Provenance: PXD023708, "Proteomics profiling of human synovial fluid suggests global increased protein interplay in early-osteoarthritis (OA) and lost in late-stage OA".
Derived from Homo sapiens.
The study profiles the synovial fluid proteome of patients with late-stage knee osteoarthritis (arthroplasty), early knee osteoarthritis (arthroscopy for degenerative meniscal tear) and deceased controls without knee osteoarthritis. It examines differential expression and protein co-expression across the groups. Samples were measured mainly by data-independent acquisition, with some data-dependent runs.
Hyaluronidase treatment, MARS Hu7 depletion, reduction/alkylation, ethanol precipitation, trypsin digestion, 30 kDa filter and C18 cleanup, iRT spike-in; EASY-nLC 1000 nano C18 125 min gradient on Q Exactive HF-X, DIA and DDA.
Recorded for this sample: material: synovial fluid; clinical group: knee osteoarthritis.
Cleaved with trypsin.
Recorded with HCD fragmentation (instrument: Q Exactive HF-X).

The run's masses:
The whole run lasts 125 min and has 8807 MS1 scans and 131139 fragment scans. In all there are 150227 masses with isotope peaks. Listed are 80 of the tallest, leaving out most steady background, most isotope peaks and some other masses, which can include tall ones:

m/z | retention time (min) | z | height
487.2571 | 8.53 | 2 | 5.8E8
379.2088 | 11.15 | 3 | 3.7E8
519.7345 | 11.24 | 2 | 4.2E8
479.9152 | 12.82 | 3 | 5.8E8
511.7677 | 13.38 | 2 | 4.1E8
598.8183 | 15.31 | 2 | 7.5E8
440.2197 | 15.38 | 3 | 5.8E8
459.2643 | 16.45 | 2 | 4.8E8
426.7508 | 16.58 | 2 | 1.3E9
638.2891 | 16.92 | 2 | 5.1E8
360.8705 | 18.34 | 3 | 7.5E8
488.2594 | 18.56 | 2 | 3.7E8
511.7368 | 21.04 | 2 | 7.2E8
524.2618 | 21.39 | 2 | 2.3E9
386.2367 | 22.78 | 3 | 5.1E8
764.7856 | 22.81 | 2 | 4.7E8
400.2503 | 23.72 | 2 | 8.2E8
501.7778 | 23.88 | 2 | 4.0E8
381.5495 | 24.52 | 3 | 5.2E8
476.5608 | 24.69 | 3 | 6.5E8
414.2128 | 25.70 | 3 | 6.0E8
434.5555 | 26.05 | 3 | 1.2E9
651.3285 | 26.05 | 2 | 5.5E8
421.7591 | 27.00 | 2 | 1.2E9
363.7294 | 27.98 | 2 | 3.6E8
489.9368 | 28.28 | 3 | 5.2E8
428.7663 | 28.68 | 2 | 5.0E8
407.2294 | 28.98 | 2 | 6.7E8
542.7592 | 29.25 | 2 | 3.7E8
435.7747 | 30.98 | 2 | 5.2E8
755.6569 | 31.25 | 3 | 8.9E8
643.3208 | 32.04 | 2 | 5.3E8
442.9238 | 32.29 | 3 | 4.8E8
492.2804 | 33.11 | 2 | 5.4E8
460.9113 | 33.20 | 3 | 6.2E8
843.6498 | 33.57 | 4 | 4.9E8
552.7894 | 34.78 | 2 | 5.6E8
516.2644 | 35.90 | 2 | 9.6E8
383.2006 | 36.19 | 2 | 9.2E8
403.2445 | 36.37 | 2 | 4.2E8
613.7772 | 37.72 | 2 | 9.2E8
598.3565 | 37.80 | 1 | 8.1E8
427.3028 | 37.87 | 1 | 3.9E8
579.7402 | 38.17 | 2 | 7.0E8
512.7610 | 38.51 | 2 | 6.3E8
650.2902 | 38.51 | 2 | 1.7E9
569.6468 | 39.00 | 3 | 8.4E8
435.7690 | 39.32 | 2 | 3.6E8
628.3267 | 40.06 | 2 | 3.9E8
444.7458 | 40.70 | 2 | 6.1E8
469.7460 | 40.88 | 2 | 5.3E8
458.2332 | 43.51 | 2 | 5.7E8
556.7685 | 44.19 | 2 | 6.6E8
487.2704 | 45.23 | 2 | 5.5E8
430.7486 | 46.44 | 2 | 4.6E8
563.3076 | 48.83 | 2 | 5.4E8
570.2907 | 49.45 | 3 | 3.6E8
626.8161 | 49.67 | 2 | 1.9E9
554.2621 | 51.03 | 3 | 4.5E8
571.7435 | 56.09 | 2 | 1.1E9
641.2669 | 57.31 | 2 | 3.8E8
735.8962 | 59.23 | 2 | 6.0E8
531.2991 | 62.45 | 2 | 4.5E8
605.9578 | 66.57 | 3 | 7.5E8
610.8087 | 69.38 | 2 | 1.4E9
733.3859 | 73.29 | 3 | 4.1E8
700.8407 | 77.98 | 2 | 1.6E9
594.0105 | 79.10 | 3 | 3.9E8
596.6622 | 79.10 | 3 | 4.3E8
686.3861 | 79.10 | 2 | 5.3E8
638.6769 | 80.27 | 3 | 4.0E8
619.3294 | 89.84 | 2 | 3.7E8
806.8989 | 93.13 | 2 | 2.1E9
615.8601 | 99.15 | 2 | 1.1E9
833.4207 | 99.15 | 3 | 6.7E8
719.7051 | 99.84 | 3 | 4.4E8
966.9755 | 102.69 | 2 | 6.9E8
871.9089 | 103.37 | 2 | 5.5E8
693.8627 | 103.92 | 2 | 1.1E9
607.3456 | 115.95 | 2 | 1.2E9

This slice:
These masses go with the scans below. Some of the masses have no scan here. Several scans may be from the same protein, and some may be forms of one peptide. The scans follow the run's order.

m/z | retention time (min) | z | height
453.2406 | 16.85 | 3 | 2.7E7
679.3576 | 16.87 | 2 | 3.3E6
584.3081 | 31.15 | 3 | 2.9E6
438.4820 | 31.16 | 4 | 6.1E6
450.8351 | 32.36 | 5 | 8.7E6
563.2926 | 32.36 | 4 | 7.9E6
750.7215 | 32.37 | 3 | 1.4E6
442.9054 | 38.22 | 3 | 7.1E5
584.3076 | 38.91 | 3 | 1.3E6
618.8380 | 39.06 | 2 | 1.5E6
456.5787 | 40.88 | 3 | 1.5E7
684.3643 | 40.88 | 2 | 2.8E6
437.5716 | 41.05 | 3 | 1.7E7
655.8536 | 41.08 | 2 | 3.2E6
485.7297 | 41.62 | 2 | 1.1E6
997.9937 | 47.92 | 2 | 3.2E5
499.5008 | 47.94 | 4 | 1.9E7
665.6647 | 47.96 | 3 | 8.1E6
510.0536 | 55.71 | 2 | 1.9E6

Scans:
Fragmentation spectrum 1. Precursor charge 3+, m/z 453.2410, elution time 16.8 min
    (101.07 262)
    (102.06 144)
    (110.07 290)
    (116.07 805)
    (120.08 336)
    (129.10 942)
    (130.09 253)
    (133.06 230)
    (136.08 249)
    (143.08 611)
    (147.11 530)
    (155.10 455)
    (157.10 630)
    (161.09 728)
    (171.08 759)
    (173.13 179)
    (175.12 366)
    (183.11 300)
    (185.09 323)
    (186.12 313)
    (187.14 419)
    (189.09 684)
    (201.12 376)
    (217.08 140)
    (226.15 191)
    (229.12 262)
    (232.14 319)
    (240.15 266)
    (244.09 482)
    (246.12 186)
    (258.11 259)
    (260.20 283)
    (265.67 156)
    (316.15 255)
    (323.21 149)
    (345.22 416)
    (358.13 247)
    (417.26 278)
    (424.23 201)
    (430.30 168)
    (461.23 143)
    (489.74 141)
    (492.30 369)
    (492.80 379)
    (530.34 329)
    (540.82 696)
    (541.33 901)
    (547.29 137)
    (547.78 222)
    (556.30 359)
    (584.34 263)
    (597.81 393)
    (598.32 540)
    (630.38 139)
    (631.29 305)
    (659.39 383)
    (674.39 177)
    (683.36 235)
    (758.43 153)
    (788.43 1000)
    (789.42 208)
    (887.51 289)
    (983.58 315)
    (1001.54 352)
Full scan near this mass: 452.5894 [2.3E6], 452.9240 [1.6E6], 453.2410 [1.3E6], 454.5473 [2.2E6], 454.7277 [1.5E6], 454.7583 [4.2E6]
Best candidate: IDQNVEELK[+57.0215]GR
Match probability: 0.90
Other contenders: none in contention
Peak assignments:
101.07,Q immonium
102.06,E immonium
175.12,y1
201.12,a2
229.12,b2
232.14,y2
265.67,y4++
417.26,y3
530.34,y4
556.30,y9-H2O++
659.39,y5
788.43,y6
1001.54,y8

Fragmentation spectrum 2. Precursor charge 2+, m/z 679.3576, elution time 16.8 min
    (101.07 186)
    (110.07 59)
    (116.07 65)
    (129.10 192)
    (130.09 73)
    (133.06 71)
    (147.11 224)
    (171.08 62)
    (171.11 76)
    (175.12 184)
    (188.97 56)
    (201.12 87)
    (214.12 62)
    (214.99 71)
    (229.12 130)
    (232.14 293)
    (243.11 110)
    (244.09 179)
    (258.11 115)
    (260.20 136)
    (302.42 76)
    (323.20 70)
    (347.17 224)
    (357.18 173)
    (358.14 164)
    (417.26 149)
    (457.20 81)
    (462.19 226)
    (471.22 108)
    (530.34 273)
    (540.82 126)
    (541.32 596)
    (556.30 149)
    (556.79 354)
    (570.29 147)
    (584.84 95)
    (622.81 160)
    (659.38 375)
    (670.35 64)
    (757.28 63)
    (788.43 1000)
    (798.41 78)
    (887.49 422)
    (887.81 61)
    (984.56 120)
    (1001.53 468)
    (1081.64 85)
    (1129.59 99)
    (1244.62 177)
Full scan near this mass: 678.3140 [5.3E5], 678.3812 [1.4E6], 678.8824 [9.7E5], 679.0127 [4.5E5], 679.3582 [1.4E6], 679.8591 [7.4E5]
Same neutral mass as scan 1, at another charge and at about the same time. Shared peaks include that scan's b2, y1, y2, y3, y4, y5, y6 and y8.
Best candidate: IDQNVEELK[+57.0215]GR
Match probability: 0.90
Other contenders: none in contention
Peak assignments:
101.07,Q immonium
175.12,y1
201.12,a2
214.12,int. NV
229.12,b2
232.14,y2
243.11,int. QN
244.09,int. DQ
357.18,b3
358.14,int. DQN
417.26,y3
471.22,b4
530.34,y4
556.30,y9-H2O++
556.79,y9-NH3++
570.29,b5
622.81,y10++
659.38,y5
670.35,parent-H2O++
788.43,y6
887.49,y7
1001.53,y8
1129.59,y9
1244.62,y10

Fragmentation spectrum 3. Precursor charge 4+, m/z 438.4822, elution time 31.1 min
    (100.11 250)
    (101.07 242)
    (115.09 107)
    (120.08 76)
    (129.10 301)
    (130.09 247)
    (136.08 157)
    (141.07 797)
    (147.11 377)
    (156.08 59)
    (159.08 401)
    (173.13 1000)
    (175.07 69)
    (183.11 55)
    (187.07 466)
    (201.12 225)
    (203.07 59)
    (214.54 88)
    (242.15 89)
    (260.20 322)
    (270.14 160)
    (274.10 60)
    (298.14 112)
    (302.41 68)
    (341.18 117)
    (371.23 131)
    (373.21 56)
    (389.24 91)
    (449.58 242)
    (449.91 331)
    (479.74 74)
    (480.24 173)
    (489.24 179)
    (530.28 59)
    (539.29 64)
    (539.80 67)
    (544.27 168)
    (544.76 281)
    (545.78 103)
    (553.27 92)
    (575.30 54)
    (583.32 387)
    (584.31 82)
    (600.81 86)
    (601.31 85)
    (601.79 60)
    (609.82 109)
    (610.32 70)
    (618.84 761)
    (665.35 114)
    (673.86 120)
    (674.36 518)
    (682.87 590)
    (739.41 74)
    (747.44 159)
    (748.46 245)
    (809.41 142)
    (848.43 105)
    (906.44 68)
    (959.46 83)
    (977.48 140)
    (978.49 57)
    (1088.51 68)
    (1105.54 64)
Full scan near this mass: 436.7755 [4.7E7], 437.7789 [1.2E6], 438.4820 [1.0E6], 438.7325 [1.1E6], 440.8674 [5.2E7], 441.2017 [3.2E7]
Best candidate: ADSLQASLRPHADELK
Match probability: 0.99
Other contenders: none in contention
Peak assignments:
101.07,Q immonium
129.10,y1-H2O
130.09,y1-NH3
147.11,y1
159.08,a2
173.13,int. SL-CO
175.07,int. DS-CO
183.11,int. SL-H2O
187.07,b2
201.12,int. SL
203.07,int. DS
242.15,int. LQ
260.20,y2
274.10,b3
371.23,y3-H2O
389.24,y3
539.80,y9++
575.30,y5
583.32,y10++
584.31,parent+++
610.32,y11-NH3++
618.84,y11++
673.86,y12-H2O++
674.36,y12-NH3++
682.87,y12++
739.41,y13++
809.41,y7

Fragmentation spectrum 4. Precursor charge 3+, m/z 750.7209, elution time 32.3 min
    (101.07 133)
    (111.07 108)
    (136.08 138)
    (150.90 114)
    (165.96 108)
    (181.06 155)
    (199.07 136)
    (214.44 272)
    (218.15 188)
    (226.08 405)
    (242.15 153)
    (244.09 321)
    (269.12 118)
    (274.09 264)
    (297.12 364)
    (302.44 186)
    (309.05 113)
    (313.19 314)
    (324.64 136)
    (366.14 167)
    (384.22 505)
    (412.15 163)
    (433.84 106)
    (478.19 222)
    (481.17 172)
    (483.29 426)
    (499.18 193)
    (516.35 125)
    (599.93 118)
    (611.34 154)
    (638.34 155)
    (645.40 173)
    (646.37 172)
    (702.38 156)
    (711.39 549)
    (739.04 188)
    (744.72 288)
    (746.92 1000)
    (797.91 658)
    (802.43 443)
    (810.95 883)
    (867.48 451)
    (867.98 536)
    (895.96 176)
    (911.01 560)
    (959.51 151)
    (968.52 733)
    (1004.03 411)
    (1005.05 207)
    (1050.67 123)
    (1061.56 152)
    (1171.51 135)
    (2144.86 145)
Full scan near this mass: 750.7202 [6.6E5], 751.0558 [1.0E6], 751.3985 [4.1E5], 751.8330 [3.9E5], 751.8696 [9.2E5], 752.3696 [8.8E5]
Best candidate: ENADSLQASLRPHADELK[+57.0215]AK
Match probability: 0.70
Other contenders: none in contention
Peak assignments:
101.07,Q immonium
218.15,y2
226.08,b2-H2O
242.15,int. LQ
244.09,b2
297.12,b3-H2O
313.19,int. LQA
412.15,b4-H2O
499.18,b5-H2O
516.35,y4
611.34,y10++
645.40,y5
702.38,y12-H2O++
711.39,y12++
744.72,parent-H2O+++
746.92,y13++
802.43,y14-NH3++
810.95,y14++
867.48,y15++
867.98,y15++ isotope
911.01,y16++
959.51,y17-H2O++
968.52,y8
1004.03,y18++

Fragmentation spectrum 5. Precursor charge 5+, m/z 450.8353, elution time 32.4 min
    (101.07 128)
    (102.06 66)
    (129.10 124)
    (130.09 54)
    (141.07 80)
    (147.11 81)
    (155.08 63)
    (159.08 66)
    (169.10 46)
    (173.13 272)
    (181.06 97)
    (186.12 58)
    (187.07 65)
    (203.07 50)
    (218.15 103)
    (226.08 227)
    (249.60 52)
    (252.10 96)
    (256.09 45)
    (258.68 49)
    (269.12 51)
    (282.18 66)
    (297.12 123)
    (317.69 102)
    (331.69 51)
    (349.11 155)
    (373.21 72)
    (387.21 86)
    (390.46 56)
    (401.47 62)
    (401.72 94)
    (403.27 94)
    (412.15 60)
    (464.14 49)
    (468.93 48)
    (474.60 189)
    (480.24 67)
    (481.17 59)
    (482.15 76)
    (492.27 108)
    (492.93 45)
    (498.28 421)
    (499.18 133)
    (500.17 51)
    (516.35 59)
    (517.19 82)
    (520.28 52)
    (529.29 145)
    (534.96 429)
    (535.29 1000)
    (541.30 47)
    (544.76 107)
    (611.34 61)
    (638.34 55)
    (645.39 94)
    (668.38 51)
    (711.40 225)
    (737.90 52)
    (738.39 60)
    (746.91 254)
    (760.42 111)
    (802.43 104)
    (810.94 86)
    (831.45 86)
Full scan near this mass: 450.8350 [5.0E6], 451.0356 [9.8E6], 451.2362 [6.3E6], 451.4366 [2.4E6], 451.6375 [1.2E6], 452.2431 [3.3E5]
Best candidate: ENADSLQASLRPHADELK[+57.0215]AK
Match probability: 0.90
Other contenders: none in contention
Peak assignments:
101.07,Q immonium
102.06,a1
129.10,y1-H2O
130.09,y1-NH3
141.07,int. AS-H2O
147.11,y1
159.08,int. AS
187.07,int. AD
203.07,int. DS
218.15,y2
226.08,b2-H2O
258.68,y4++
297.12,b3-H2O
403.27,y3
412.15,b4-H2O
474.60,y12+++
498.28,y13+++
499.18,b5-H2O
516.35,y4
517.19,b5
611.34,y10++
645.39,y5
711.40,y12++
746.91,y13++
760.42,y6
802.43,y14-NH3++
810.94,y14++
831.45,y7

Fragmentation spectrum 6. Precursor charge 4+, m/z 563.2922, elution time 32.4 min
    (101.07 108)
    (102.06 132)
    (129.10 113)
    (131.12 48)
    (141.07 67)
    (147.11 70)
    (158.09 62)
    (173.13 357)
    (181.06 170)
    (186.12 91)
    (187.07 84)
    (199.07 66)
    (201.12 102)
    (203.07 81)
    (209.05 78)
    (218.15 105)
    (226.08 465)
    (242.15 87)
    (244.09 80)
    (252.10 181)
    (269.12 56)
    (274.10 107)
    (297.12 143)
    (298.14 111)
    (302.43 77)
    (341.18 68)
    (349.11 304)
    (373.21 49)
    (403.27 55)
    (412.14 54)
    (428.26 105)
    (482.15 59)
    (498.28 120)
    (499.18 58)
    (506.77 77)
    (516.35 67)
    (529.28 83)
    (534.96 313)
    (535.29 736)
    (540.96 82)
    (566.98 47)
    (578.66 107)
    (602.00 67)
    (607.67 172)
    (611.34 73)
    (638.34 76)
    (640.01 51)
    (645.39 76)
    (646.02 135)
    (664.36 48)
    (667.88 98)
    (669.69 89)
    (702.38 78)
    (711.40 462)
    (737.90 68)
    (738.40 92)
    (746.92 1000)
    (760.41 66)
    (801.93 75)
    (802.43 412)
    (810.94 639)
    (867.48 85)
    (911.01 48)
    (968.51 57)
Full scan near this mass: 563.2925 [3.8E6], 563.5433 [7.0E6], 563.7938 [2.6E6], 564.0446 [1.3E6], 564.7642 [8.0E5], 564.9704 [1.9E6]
Same neutral mass as scan 5, in a different charge state and at about the same time. Recurring here: that scan's y4, y5, y6, y10++, y12++, y13++, y13+++ and y14++.
Best candidate: ENADSLQASLRPHADELK[+57.0215]AK
Match probability: 0.90
Other contenders: none in contention
Peak assignments:
101.07,Q immonium
102.06,a1
129.10,y1-H2O
147.11,y1
187.07,int. AD
201.12,y2-NH3
203.07,int. DS
218.15,y2
226.08,b2-H2O
242.15,int. LQ
244.09,b2
274.10,int. ADS
297.12,b3-H2O
403.27,y3
412.14,b4-H2O
428.26,int. ASLR
498.28,y13+++
499.18,b5-H2O
516.35,y4
540.96,y14+++
578.66,y15+++
607.67,y16+++
611.34,y10++
645.39,y5
646.02,y17+++
667.88,y11++
669.69,y18+++
702.38,y12-H2O++
711.40,y12++
737.90,y13-H2O++
738.40,y13-NH3++
746.92,y13++
760.41,y6
801.93,y14-H2O++
802.43,y14-NH3++
810.94,y14++
867.48,y15++
911.01,y16++
968.51,y8

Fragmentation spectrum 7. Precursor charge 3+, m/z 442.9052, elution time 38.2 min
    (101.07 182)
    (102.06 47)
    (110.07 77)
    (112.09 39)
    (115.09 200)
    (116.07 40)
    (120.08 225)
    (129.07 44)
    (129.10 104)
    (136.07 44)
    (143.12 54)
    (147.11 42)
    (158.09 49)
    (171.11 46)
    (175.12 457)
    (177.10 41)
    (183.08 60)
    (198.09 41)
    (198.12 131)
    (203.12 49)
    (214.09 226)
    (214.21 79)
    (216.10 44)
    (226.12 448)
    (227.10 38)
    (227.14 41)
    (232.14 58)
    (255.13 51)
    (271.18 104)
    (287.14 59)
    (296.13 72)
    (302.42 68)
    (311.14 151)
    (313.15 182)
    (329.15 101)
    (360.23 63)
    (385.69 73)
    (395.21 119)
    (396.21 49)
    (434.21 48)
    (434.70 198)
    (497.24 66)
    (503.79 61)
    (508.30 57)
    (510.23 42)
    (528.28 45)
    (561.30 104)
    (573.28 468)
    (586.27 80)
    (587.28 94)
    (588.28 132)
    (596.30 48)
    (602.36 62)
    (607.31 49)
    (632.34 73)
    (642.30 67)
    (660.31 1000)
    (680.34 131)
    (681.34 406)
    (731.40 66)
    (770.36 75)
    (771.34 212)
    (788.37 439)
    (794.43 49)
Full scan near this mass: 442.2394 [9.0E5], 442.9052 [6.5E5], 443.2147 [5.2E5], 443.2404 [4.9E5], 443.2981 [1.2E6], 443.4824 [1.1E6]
Best candidate: [+26.0157]-IDQNVEELKGR
Match probability: 0.30
Other contenders: none in contention
Peak assignments:
101.07,Q immonium
102.06,E immonium
112.09,R-NH3 immonium
158.09,y1-NH3
175.12,y1
227.14,a2
232.14,y2
255.13,b2
360.23,y3
528.28,y9-NH3++
596.30,b5
602.36,y5
731.40,y6

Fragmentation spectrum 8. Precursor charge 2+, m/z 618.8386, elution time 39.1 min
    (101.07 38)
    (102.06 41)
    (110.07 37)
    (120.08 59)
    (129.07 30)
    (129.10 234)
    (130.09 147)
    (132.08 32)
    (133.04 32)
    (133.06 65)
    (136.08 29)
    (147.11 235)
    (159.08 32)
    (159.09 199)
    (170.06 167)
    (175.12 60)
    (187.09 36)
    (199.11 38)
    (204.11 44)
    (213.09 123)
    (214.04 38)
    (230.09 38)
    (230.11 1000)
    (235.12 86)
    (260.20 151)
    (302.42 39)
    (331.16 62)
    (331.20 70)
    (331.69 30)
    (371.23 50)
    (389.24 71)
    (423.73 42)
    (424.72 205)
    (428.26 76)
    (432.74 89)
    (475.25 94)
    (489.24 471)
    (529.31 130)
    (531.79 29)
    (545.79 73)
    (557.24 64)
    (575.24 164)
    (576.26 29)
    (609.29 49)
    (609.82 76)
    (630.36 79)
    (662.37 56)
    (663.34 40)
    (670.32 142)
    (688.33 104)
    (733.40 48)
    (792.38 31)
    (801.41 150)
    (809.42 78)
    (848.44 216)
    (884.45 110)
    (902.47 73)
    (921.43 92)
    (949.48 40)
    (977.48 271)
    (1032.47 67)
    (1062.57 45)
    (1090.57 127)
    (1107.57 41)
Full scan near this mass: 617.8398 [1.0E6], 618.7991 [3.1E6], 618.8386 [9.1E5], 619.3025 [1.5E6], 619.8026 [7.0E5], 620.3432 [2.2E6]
Relative to scan 3, the neutral mass is about 514.24 Da lighter. Shared peaks include that scan's y1, y2, y3 and y7.
Best candidate: ASLRPHADELK
Match probability: 0.99
Other contenders: none in contention
Peak assignments:
102.06,E immonium
110.07,H immonium
129.10,y1-H2O
130.09,y1-NH3
147.11,y1
159.08,b2
260.20,y2
331.69,b6++
371.23,y3-H2O
389.24,y3
424.72,b8++
428.26,b4
489.24,b9++
545.79,b10++
662.37,b6
733.40,b7
792.38,y7-NH3
809.42,y7
848.44,b8
949.48,a9
977.48,b9
1062.57,a10
1090.57,b10

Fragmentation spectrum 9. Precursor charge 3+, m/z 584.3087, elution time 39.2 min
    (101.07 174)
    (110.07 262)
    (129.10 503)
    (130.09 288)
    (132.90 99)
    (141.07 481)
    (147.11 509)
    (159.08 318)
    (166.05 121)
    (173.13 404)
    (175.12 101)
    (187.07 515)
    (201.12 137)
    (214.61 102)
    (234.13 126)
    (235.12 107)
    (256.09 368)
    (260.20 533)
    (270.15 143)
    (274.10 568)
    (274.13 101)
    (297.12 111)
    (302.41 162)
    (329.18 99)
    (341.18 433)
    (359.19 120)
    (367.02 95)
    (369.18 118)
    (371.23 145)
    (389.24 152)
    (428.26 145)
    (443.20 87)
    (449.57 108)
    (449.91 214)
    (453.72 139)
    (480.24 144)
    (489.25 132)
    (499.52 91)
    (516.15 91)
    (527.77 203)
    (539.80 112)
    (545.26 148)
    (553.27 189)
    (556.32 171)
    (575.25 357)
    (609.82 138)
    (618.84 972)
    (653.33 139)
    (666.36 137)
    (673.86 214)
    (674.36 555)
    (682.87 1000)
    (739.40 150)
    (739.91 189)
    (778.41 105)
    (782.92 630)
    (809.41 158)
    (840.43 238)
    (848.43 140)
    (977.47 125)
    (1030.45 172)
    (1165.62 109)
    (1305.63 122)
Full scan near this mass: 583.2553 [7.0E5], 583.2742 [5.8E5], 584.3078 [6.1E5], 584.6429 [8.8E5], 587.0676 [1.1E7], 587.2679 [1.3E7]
Same neutral mass as scan 3, in a different charge state, but 8 min later. The peaks in common include scan 3's y1, y2, y3, y7, y9++, y11++, y12++ and y13++.
Best candidate: ADSLQASLRPHADELK
Match probability: 0.99
Other contenders: none in contention
Peak assignments:
101.07,Q immonium
110.07,H immonium
129.10,y1-H2O
130.09,y1-NH3
147.11,y1
159.08,a2
173.13,int. SL-CO
187.07,b2
201.12,int. SL
235.12,int. PH
256.09,b3-H2O
260.20,y2
274.10,b3
329.18,int. SLQ
369.18,b4-H2O
371.23,y3-H2O
389.24,y3
428.26,int. ASLR
539.80,y9++
609.82,y11-H2O++
618.84,y11++
673.86,y12-H2O++
674.36,y12-NH3++
682.87,y12++
739.40,y13++
739.91,y13++ isotope
782.92,y14++
809.41,y7
840.43,y15++
1165.62,y10

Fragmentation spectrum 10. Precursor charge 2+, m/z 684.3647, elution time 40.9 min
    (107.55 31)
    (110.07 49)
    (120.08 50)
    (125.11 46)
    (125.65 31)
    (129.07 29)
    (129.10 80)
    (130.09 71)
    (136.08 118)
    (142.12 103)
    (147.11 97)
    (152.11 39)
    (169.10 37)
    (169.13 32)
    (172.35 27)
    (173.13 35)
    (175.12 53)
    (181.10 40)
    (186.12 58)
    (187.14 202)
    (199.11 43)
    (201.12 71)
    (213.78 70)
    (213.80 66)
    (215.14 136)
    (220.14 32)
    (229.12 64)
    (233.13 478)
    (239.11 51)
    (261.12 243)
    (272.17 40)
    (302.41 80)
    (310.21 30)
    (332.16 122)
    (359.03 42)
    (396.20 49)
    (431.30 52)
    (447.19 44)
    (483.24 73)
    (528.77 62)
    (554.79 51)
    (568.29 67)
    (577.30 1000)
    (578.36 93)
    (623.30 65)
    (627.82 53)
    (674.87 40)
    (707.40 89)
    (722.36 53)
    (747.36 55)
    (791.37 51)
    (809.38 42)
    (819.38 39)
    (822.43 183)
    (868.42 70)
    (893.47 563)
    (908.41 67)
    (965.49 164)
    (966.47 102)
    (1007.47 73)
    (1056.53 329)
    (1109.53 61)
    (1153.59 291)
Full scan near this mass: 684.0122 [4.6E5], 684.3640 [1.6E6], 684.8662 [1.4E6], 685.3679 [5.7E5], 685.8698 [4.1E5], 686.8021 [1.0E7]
Best candidate: LTPYADEFK[+57.0215]VK
Match probability: 0.75
Other contenders: none in contention
Peak assignments:
120.08,F immonium
129.10,y1-H2O
130.09,y1-NH3
136.08,Y immonium
147.11,y1
181.10,int. TP-H2O
187.14,a2
199.11,int. TP
215.14,b2
233.13,int. PY-CO
261.12,int. PY
332.16,int. PYA
431.30,y3
528.77,y8++
568.29,y9-H2O++
577.30,y9++
578.36,y4
627.82,y10++
707.40,y5
822.43,y6
893.47,y7
1056.53,y8
1153.59,y9

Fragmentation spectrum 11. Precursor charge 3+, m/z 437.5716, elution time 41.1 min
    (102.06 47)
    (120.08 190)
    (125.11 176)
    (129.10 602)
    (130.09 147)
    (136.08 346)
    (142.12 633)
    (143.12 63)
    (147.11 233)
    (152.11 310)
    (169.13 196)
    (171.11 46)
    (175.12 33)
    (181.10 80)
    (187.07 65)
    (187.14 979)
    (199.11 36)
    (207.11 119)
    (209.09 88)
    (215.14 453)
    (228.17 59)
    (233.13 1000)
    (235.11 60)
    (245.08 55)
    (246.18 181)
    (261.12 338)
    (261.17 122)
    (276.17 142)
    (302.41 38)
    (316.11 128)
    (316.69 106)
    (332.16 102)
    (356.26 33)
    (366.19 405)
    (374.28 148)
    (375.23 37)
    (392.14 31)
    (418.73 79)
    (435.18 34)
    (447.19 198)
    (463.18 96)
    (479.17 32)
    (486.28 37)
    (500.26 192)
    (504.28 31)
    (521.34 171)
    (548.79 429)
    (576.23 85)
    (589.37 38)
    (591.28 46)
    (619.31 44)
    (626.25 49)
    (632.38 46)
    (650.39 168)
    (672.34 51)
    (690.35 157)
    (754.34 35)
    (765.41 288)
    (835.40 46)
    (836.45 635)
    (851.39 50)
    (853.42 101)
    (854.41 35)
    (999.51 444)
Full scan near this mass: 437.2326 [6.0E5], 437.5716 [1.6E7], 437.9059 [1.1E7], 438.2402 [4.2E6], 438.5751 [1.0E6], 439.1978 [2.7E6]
Best candidate: LTPYADEFKVK
Match probability: 0.99
Other contenders: none in contention
Peak assignments:
102.06,E immonium
120.08,F immonium
129.10,y1-H2O
130.09,y1-NH3
136.08,Y immonium
147.11,y1
171.11,int. TP-CO
181.10,int. TP-H2O
187.07,int. AD
187.14,a2
199.11,int. TP
207.11,int. YA-CO
215.14,b2
228.17,y2-H2O
233.13,int. PY-CO
235.11,int. YA
245.08,int. DE
246.18,y2
261.12,int. PY
261.17,y4++
276.17,int. FK
316.11,int. ADE
316.69,y5-H2O++
332.16,int. PYA
356.26,y3-H2O
366.19,y9+++
374.28,y3
392.14,int. DEF
418.73,y7++
447.19,int. PYAD
463.18,int. ADEF
500.26,y8++
504.28,int. EFKV
521.34,y4
548.79,y9++
576.23,int. PYADE
632.38,y5-H2O
650.39,y5
765.41,y6
836.45,y7
999.51,y8

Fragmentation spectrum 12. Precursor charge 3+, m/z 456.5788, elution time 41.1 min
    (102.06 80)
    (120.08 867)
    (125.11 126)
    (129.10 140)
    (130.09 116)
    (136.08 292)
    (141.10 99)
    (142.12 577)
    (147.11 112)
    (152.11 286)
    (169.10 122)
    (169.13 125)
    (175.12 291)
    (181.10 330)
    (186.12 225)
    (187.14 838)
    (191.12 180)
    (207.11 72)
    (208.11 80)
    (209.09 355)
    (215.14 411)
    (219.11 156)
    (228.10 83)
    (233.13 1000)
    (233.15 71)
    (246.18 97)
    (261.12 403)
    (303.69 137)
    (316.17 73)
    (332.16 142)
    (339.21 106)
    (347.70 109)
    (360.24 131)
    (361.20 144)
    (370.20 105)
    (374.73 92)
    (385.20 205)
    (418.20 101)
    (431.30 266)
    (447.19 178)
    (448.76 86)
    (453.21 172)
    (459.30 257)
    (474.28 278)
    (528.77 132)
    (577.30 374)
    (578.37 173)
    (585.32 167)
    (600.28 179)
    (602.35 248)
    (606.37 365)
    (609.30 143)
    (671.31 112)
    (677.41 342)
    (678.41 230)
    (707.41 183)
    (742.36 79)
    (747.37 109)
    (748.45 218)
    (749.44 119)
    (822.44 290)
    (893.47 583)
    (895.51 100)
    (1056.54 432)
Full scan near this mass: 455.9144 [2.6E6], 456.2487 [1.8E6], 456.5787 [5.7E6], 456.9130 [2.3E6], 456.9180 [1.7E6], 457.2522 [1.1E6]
Against scan 11, the neutral mass is about 57.02 Da heavier. Shared peaks include that scan's b2, y1 and y2. Moved by the same mass: scan 11's y3 to 431.30, y4 to 578.37, y5 to 707.41, y6 to 822.44, y7 to 893.47.
Best candidate: LTPYADEFK[+57.0215]VK
Match probability: 0.75
Other contenders: none in contention
Peak assignments:
102.06,E immonium
120.08,F immonium
129.10,y1-H2O
130.09,y1-NH3
136.08,Y immonium
147.11,y1
187.14,a2
215.14,b2
246.18,y2
332.16,int. PYA
385.20,y9+++
431.30,y3
447.19,int. PYAD
528.77,y8++
577.30,y9++
578.37,y4
707.41,y5
822.44,y6
893.47,y7
1056.54,y8

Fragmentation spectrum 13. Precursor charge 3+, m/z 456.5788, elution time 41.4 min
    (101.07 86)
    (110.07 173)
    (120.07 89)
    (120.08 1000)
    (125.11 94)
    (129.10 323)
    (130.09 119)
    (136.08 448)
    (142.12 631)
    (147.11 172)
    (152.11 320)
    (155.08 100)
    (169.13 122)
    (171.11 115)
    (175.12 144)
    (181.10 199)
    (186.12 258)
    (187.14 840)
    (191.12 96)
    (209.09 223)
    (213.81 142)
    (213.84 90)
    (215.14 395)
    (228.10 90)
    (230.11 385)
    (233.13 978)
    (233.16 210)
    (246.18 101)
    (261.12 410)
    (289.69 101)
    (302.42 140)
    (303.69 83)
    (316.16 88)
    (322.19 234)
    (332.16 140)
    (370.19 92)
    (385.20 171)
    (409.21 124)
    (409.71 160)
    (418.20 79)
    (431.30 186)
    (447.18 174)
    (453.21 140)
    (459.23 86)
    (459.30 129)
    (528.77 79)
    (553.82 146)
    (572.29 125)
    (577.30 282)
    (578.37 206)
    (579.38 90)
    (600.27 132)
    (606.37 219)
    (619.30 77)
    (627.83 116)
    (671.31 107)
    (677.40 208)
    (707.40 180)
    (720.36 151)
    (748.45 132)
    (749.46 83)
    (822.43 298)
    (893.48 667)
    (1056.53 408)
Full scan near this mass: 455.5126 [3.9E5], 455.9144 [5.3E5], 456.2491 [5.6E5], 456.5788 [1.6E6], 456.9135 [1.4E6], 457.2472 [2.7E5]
Against scan 11, the neutral mass is about 57.02 Da heavier. The peaks in common include that scan's b2, y1 and y2. Moved by the same mass, divided by the ion's charge: scan 11's y3 to 431.30, y4 to 578.37, y4++ to 289.69, y5 to 707.40, y6 to 822.43.
Best candidate: LTPYADEFK[+57.0215]VK
Match probability: 0.75
Other contenders: none in contention
Peak assignments:
120.08,F immonium
129.10,y1-H2O
130.09,y1-NH3
136.08,Y immonium
147.11,y1
187.14,a2
215.14,b2
246.18,y2
289.69,y4++
332.16,int. PYA
385.20,y9+++
431.30,y3
447.18,int. PYAD
528.77,y8++
577.30,y9++
578.37,y4
619.30,y10-NH3++
627.83,y10++
707.40,y5
822.43,y6
893.48,y7
1056.53,y8

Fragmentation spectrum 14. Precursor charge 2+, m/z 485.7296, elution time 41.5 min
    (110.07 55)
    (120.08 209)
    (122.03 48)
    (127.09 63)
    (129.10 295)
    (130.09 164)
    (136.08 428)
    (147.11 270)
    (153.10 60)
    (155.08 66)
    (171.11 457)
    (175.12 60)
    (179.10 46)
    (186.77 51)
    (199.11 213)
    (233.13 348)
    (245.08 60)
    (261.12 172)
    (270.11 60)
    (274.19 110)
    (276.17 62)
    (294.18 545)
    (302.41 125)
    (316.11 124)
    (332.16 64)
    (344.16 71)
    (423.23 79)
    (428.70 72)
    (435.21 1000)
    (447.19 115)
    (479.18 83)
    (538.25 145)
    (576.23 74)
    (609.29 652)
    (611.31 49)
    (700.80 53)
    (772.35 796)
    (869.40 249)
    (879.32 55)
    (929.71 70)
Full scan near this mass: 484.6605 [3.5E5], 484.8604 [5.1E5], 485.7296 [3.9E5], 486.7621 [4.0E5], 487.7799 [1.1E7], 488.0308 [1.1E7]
Best candidate: TPYADEFK
Match probability: 0.99
Other contenders: none in contention
Peak assignments:
120.08,F immonium
129.10,y1-H2O
130.09,y1-NH3
136.08,Y immonium
147.11,y1
171.11,a2
199.11,b2
233.13,int. PY-CO
245.08,int. DE
261.12,int. PY
276.17,y2-H2O
294.18,y2
316.11,int. ADE
344.16,b3-H2O
423.23,y3
435.21,y7++
447.19,int. PYAD
479.18,int. YADE
538.25,y4
576.23,int. PYADE
609.29,y5
772.35,y6
869.40,y7

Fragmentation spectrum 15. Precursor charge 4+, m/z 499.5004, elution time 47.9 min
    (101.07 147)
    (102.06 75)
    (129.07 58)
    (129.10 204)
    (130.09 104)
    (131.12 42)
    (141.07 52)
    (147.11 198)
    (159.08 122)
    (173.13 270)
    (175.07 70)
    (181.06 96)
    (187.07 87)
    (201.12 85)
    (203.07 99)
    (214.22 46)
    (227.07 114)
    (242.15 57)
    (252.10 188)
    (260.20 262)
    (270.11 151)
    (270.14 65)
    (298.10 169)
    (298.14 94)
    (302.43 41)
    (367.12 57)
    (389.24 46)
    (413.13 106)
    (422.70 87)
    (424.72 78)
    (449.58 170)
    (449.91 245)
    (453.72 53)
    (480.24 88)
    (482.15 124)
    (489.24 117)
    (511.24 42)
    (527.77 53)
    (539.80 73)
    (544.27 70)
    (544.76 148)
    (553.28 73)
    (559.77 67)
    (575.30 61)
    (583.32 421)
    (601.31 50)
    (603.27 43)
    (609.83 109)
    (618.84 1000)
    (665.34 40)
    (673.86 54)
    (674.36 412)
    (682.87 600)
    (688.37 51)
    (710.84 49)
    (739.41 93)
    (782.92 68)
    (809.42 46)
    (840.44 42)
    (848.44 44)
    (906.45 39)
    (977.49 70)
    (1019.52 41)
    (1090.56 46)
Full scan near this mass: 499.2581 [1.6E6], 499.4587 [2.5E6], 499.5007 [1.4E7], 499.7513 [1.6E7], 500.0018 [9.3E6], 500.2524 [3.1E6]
Compared with scan 9, this peptide measures about 244.07 Da heavier. Recurring here: scan 9's y3, y7, y9++, y11++, y12++, y13++, y14++ and y15++.
Best candidate: EN[+0.9840]ADSLQASLRPHADELK
Match probability: 0.95
Other contenders: none in contention
Peak assignments:
101.07,Q immonium
102.06,a1
129.10,y1-H2O
130.09,y1-NH3
141.07,int. AS-H2O
147.11,y1
159.08,int. AS
173.13,int. SL-CO
175.07,int. DS-CO
187.07,int. N[+0.9840]A
201.12,int. SL
203.07,int. DS
227.07,b2-H2O
242.15,int. LQ
260.20,y2
298.10,b3-H2O
389.24,y3
413.13,b4-H2O
539.80,y9++
575.30,y5
583.32,y10++
609.83,y11-H2O++
618.84,y11++
673.86,y12-H2O++
674.36,y12-NH3++
682.87,y12++
739.41,y13++
782.92,y14++
809.42,y7
840.44,y15++

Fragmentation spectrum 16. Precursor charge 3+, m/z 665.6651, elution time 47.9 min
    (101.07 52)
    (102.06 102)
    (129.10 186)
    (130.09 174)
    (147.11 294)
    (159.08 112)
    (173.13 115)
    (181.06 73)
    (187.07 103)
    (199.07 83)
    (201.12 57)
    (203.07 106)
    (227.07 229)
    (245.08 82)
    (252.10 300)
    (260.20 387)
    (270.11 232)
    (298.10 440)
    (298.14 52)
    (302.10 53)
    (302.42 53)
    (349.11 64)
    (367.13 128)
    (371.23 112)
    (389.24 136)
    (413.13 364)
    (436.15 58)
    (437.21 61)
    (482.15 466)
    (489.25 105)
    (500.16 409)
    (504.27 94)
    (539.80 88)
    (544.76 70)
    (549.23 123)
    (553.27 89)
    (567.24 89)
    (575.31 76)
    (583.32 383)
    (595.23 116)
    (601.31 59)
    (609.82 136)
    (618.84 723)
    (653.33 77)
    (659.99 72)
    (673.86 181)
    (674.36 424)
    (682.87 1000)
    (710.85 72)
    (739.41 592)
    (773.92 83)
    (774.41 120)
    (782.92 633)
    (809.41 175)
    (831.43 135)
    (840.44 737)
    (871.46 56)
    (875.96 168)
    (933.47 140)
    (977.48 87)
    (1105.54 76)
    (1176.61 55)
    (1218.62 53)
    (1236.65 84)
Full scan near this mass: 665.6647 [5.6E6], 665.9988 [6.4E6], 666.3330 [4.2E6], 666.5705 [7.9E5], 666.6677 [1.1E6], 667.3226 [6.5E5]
Same neutral mass as scan 15, at another charge and at about the same time. Recurring here: scan 15's y7, y9++, y10++, y11++, y12++, y13++, y14++ and y15++.
Best candidate: EN[+0.9840]ADSLQASLRPHADELK
Match probability: 0.99
Other contenders: none in contention
Peak assignments:
101.07,Q immonium
102.06,a1
129.10,y1-H2O
130.09,y1-NH3
147.11,y1
159.08,int. AS
173.13,int. SL-CO
187.07,int. N[+0.9840]A
201.12,int. SL
203.07,int. DS
227.07,b2-H2O
245.08,b2
260.20,y2
298.10,b3-H2O
302.10,int. N[+0.9840]AD
371.23,y3-H2O
389.24,y3
413.13,b4-H2O
500.16,b5-H2O
504.27,y4
539.80,y9++
575.31,y5
583.32,y10++
618.84,y11++
659.99,parent-NH3+++
673.86,y12-H2O++
674.36,y12-NH3++
682.87,y12++
710.85,b13++
739.41,y13++
773.92,y14-H2O++
774.41,y14-NH3++
782.92,y14++
809.41,y7
831.43,y15-H2O++
840.44,y15++
875.96,y16++
933.47,y17++

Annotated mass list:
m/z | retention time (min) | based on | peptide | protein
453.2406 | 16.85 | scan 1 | IDQNVEELK[+57.0215]GR | APOA4
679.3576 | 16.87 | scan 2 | IDQNVEELK[+57.0215]GR | APOA4
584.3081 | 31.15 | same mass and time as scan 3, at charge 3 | ADSLQASLRPHADELK | APOA4
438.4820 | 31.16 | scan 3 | ADSLQASLRPHADELK | APOA4
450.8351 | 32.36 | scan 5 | ENADSLQASLRPHADELK[+57.0215]AK | APOA4
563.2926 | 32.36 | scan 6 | ENADSLQASLRPHADELK[+57.0215]AK | APOA4
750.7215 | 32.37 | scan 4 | ENADSLQASLRPHADELK[+57.0215]AK (uncertain) | APOA4, if the peptide is right
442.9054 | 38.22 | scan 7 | [+26.0157]-IDQNVEELKGR (only a guess) | APOA4, if the peptide is right
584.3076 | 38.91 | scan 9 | ADSLQASLRPHADELK | APOA4
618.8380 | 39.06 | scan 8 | ASLRPHADELK | APOA4
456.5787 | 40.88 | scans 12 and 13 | LTPYADEFK[+57.0215]VK (uncertain) | APOA4, if the peptide is right
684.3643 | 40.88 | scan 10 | LTPYADEFK[+57.0215]VK (uncertain) | APOA4, if the peptide is right
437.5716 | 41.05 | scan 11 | LTPYADEFKVK | APOA4
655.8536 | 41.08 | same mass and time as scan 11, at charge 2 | LTPYADEFKVK | APOA4
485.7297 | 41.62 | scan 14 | TPYADEFK | APOA4
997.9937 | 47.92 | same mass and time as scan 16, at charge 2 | EN[+0.9840]ADSLQASLRPHADELK | APOA4
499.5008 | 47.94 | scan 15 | EN[+0.9840]ADSLQASLRPHADELK | APOA4
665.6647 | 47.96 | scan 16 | EN[+0.9840]ADSLQASLRPHADELK | APOA4
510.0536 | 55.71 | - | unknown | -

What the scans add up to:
- Scans 1, 2, 3, 5, 6, 8, 9, 11, 14, 15 and 16: 7 peptides of Apolipoprotein A-IV (APOA4, P06727). These scans cover residues 170-211 of its 396 residues. Scans 4, 7, 10, 12 and 13 may belong here too.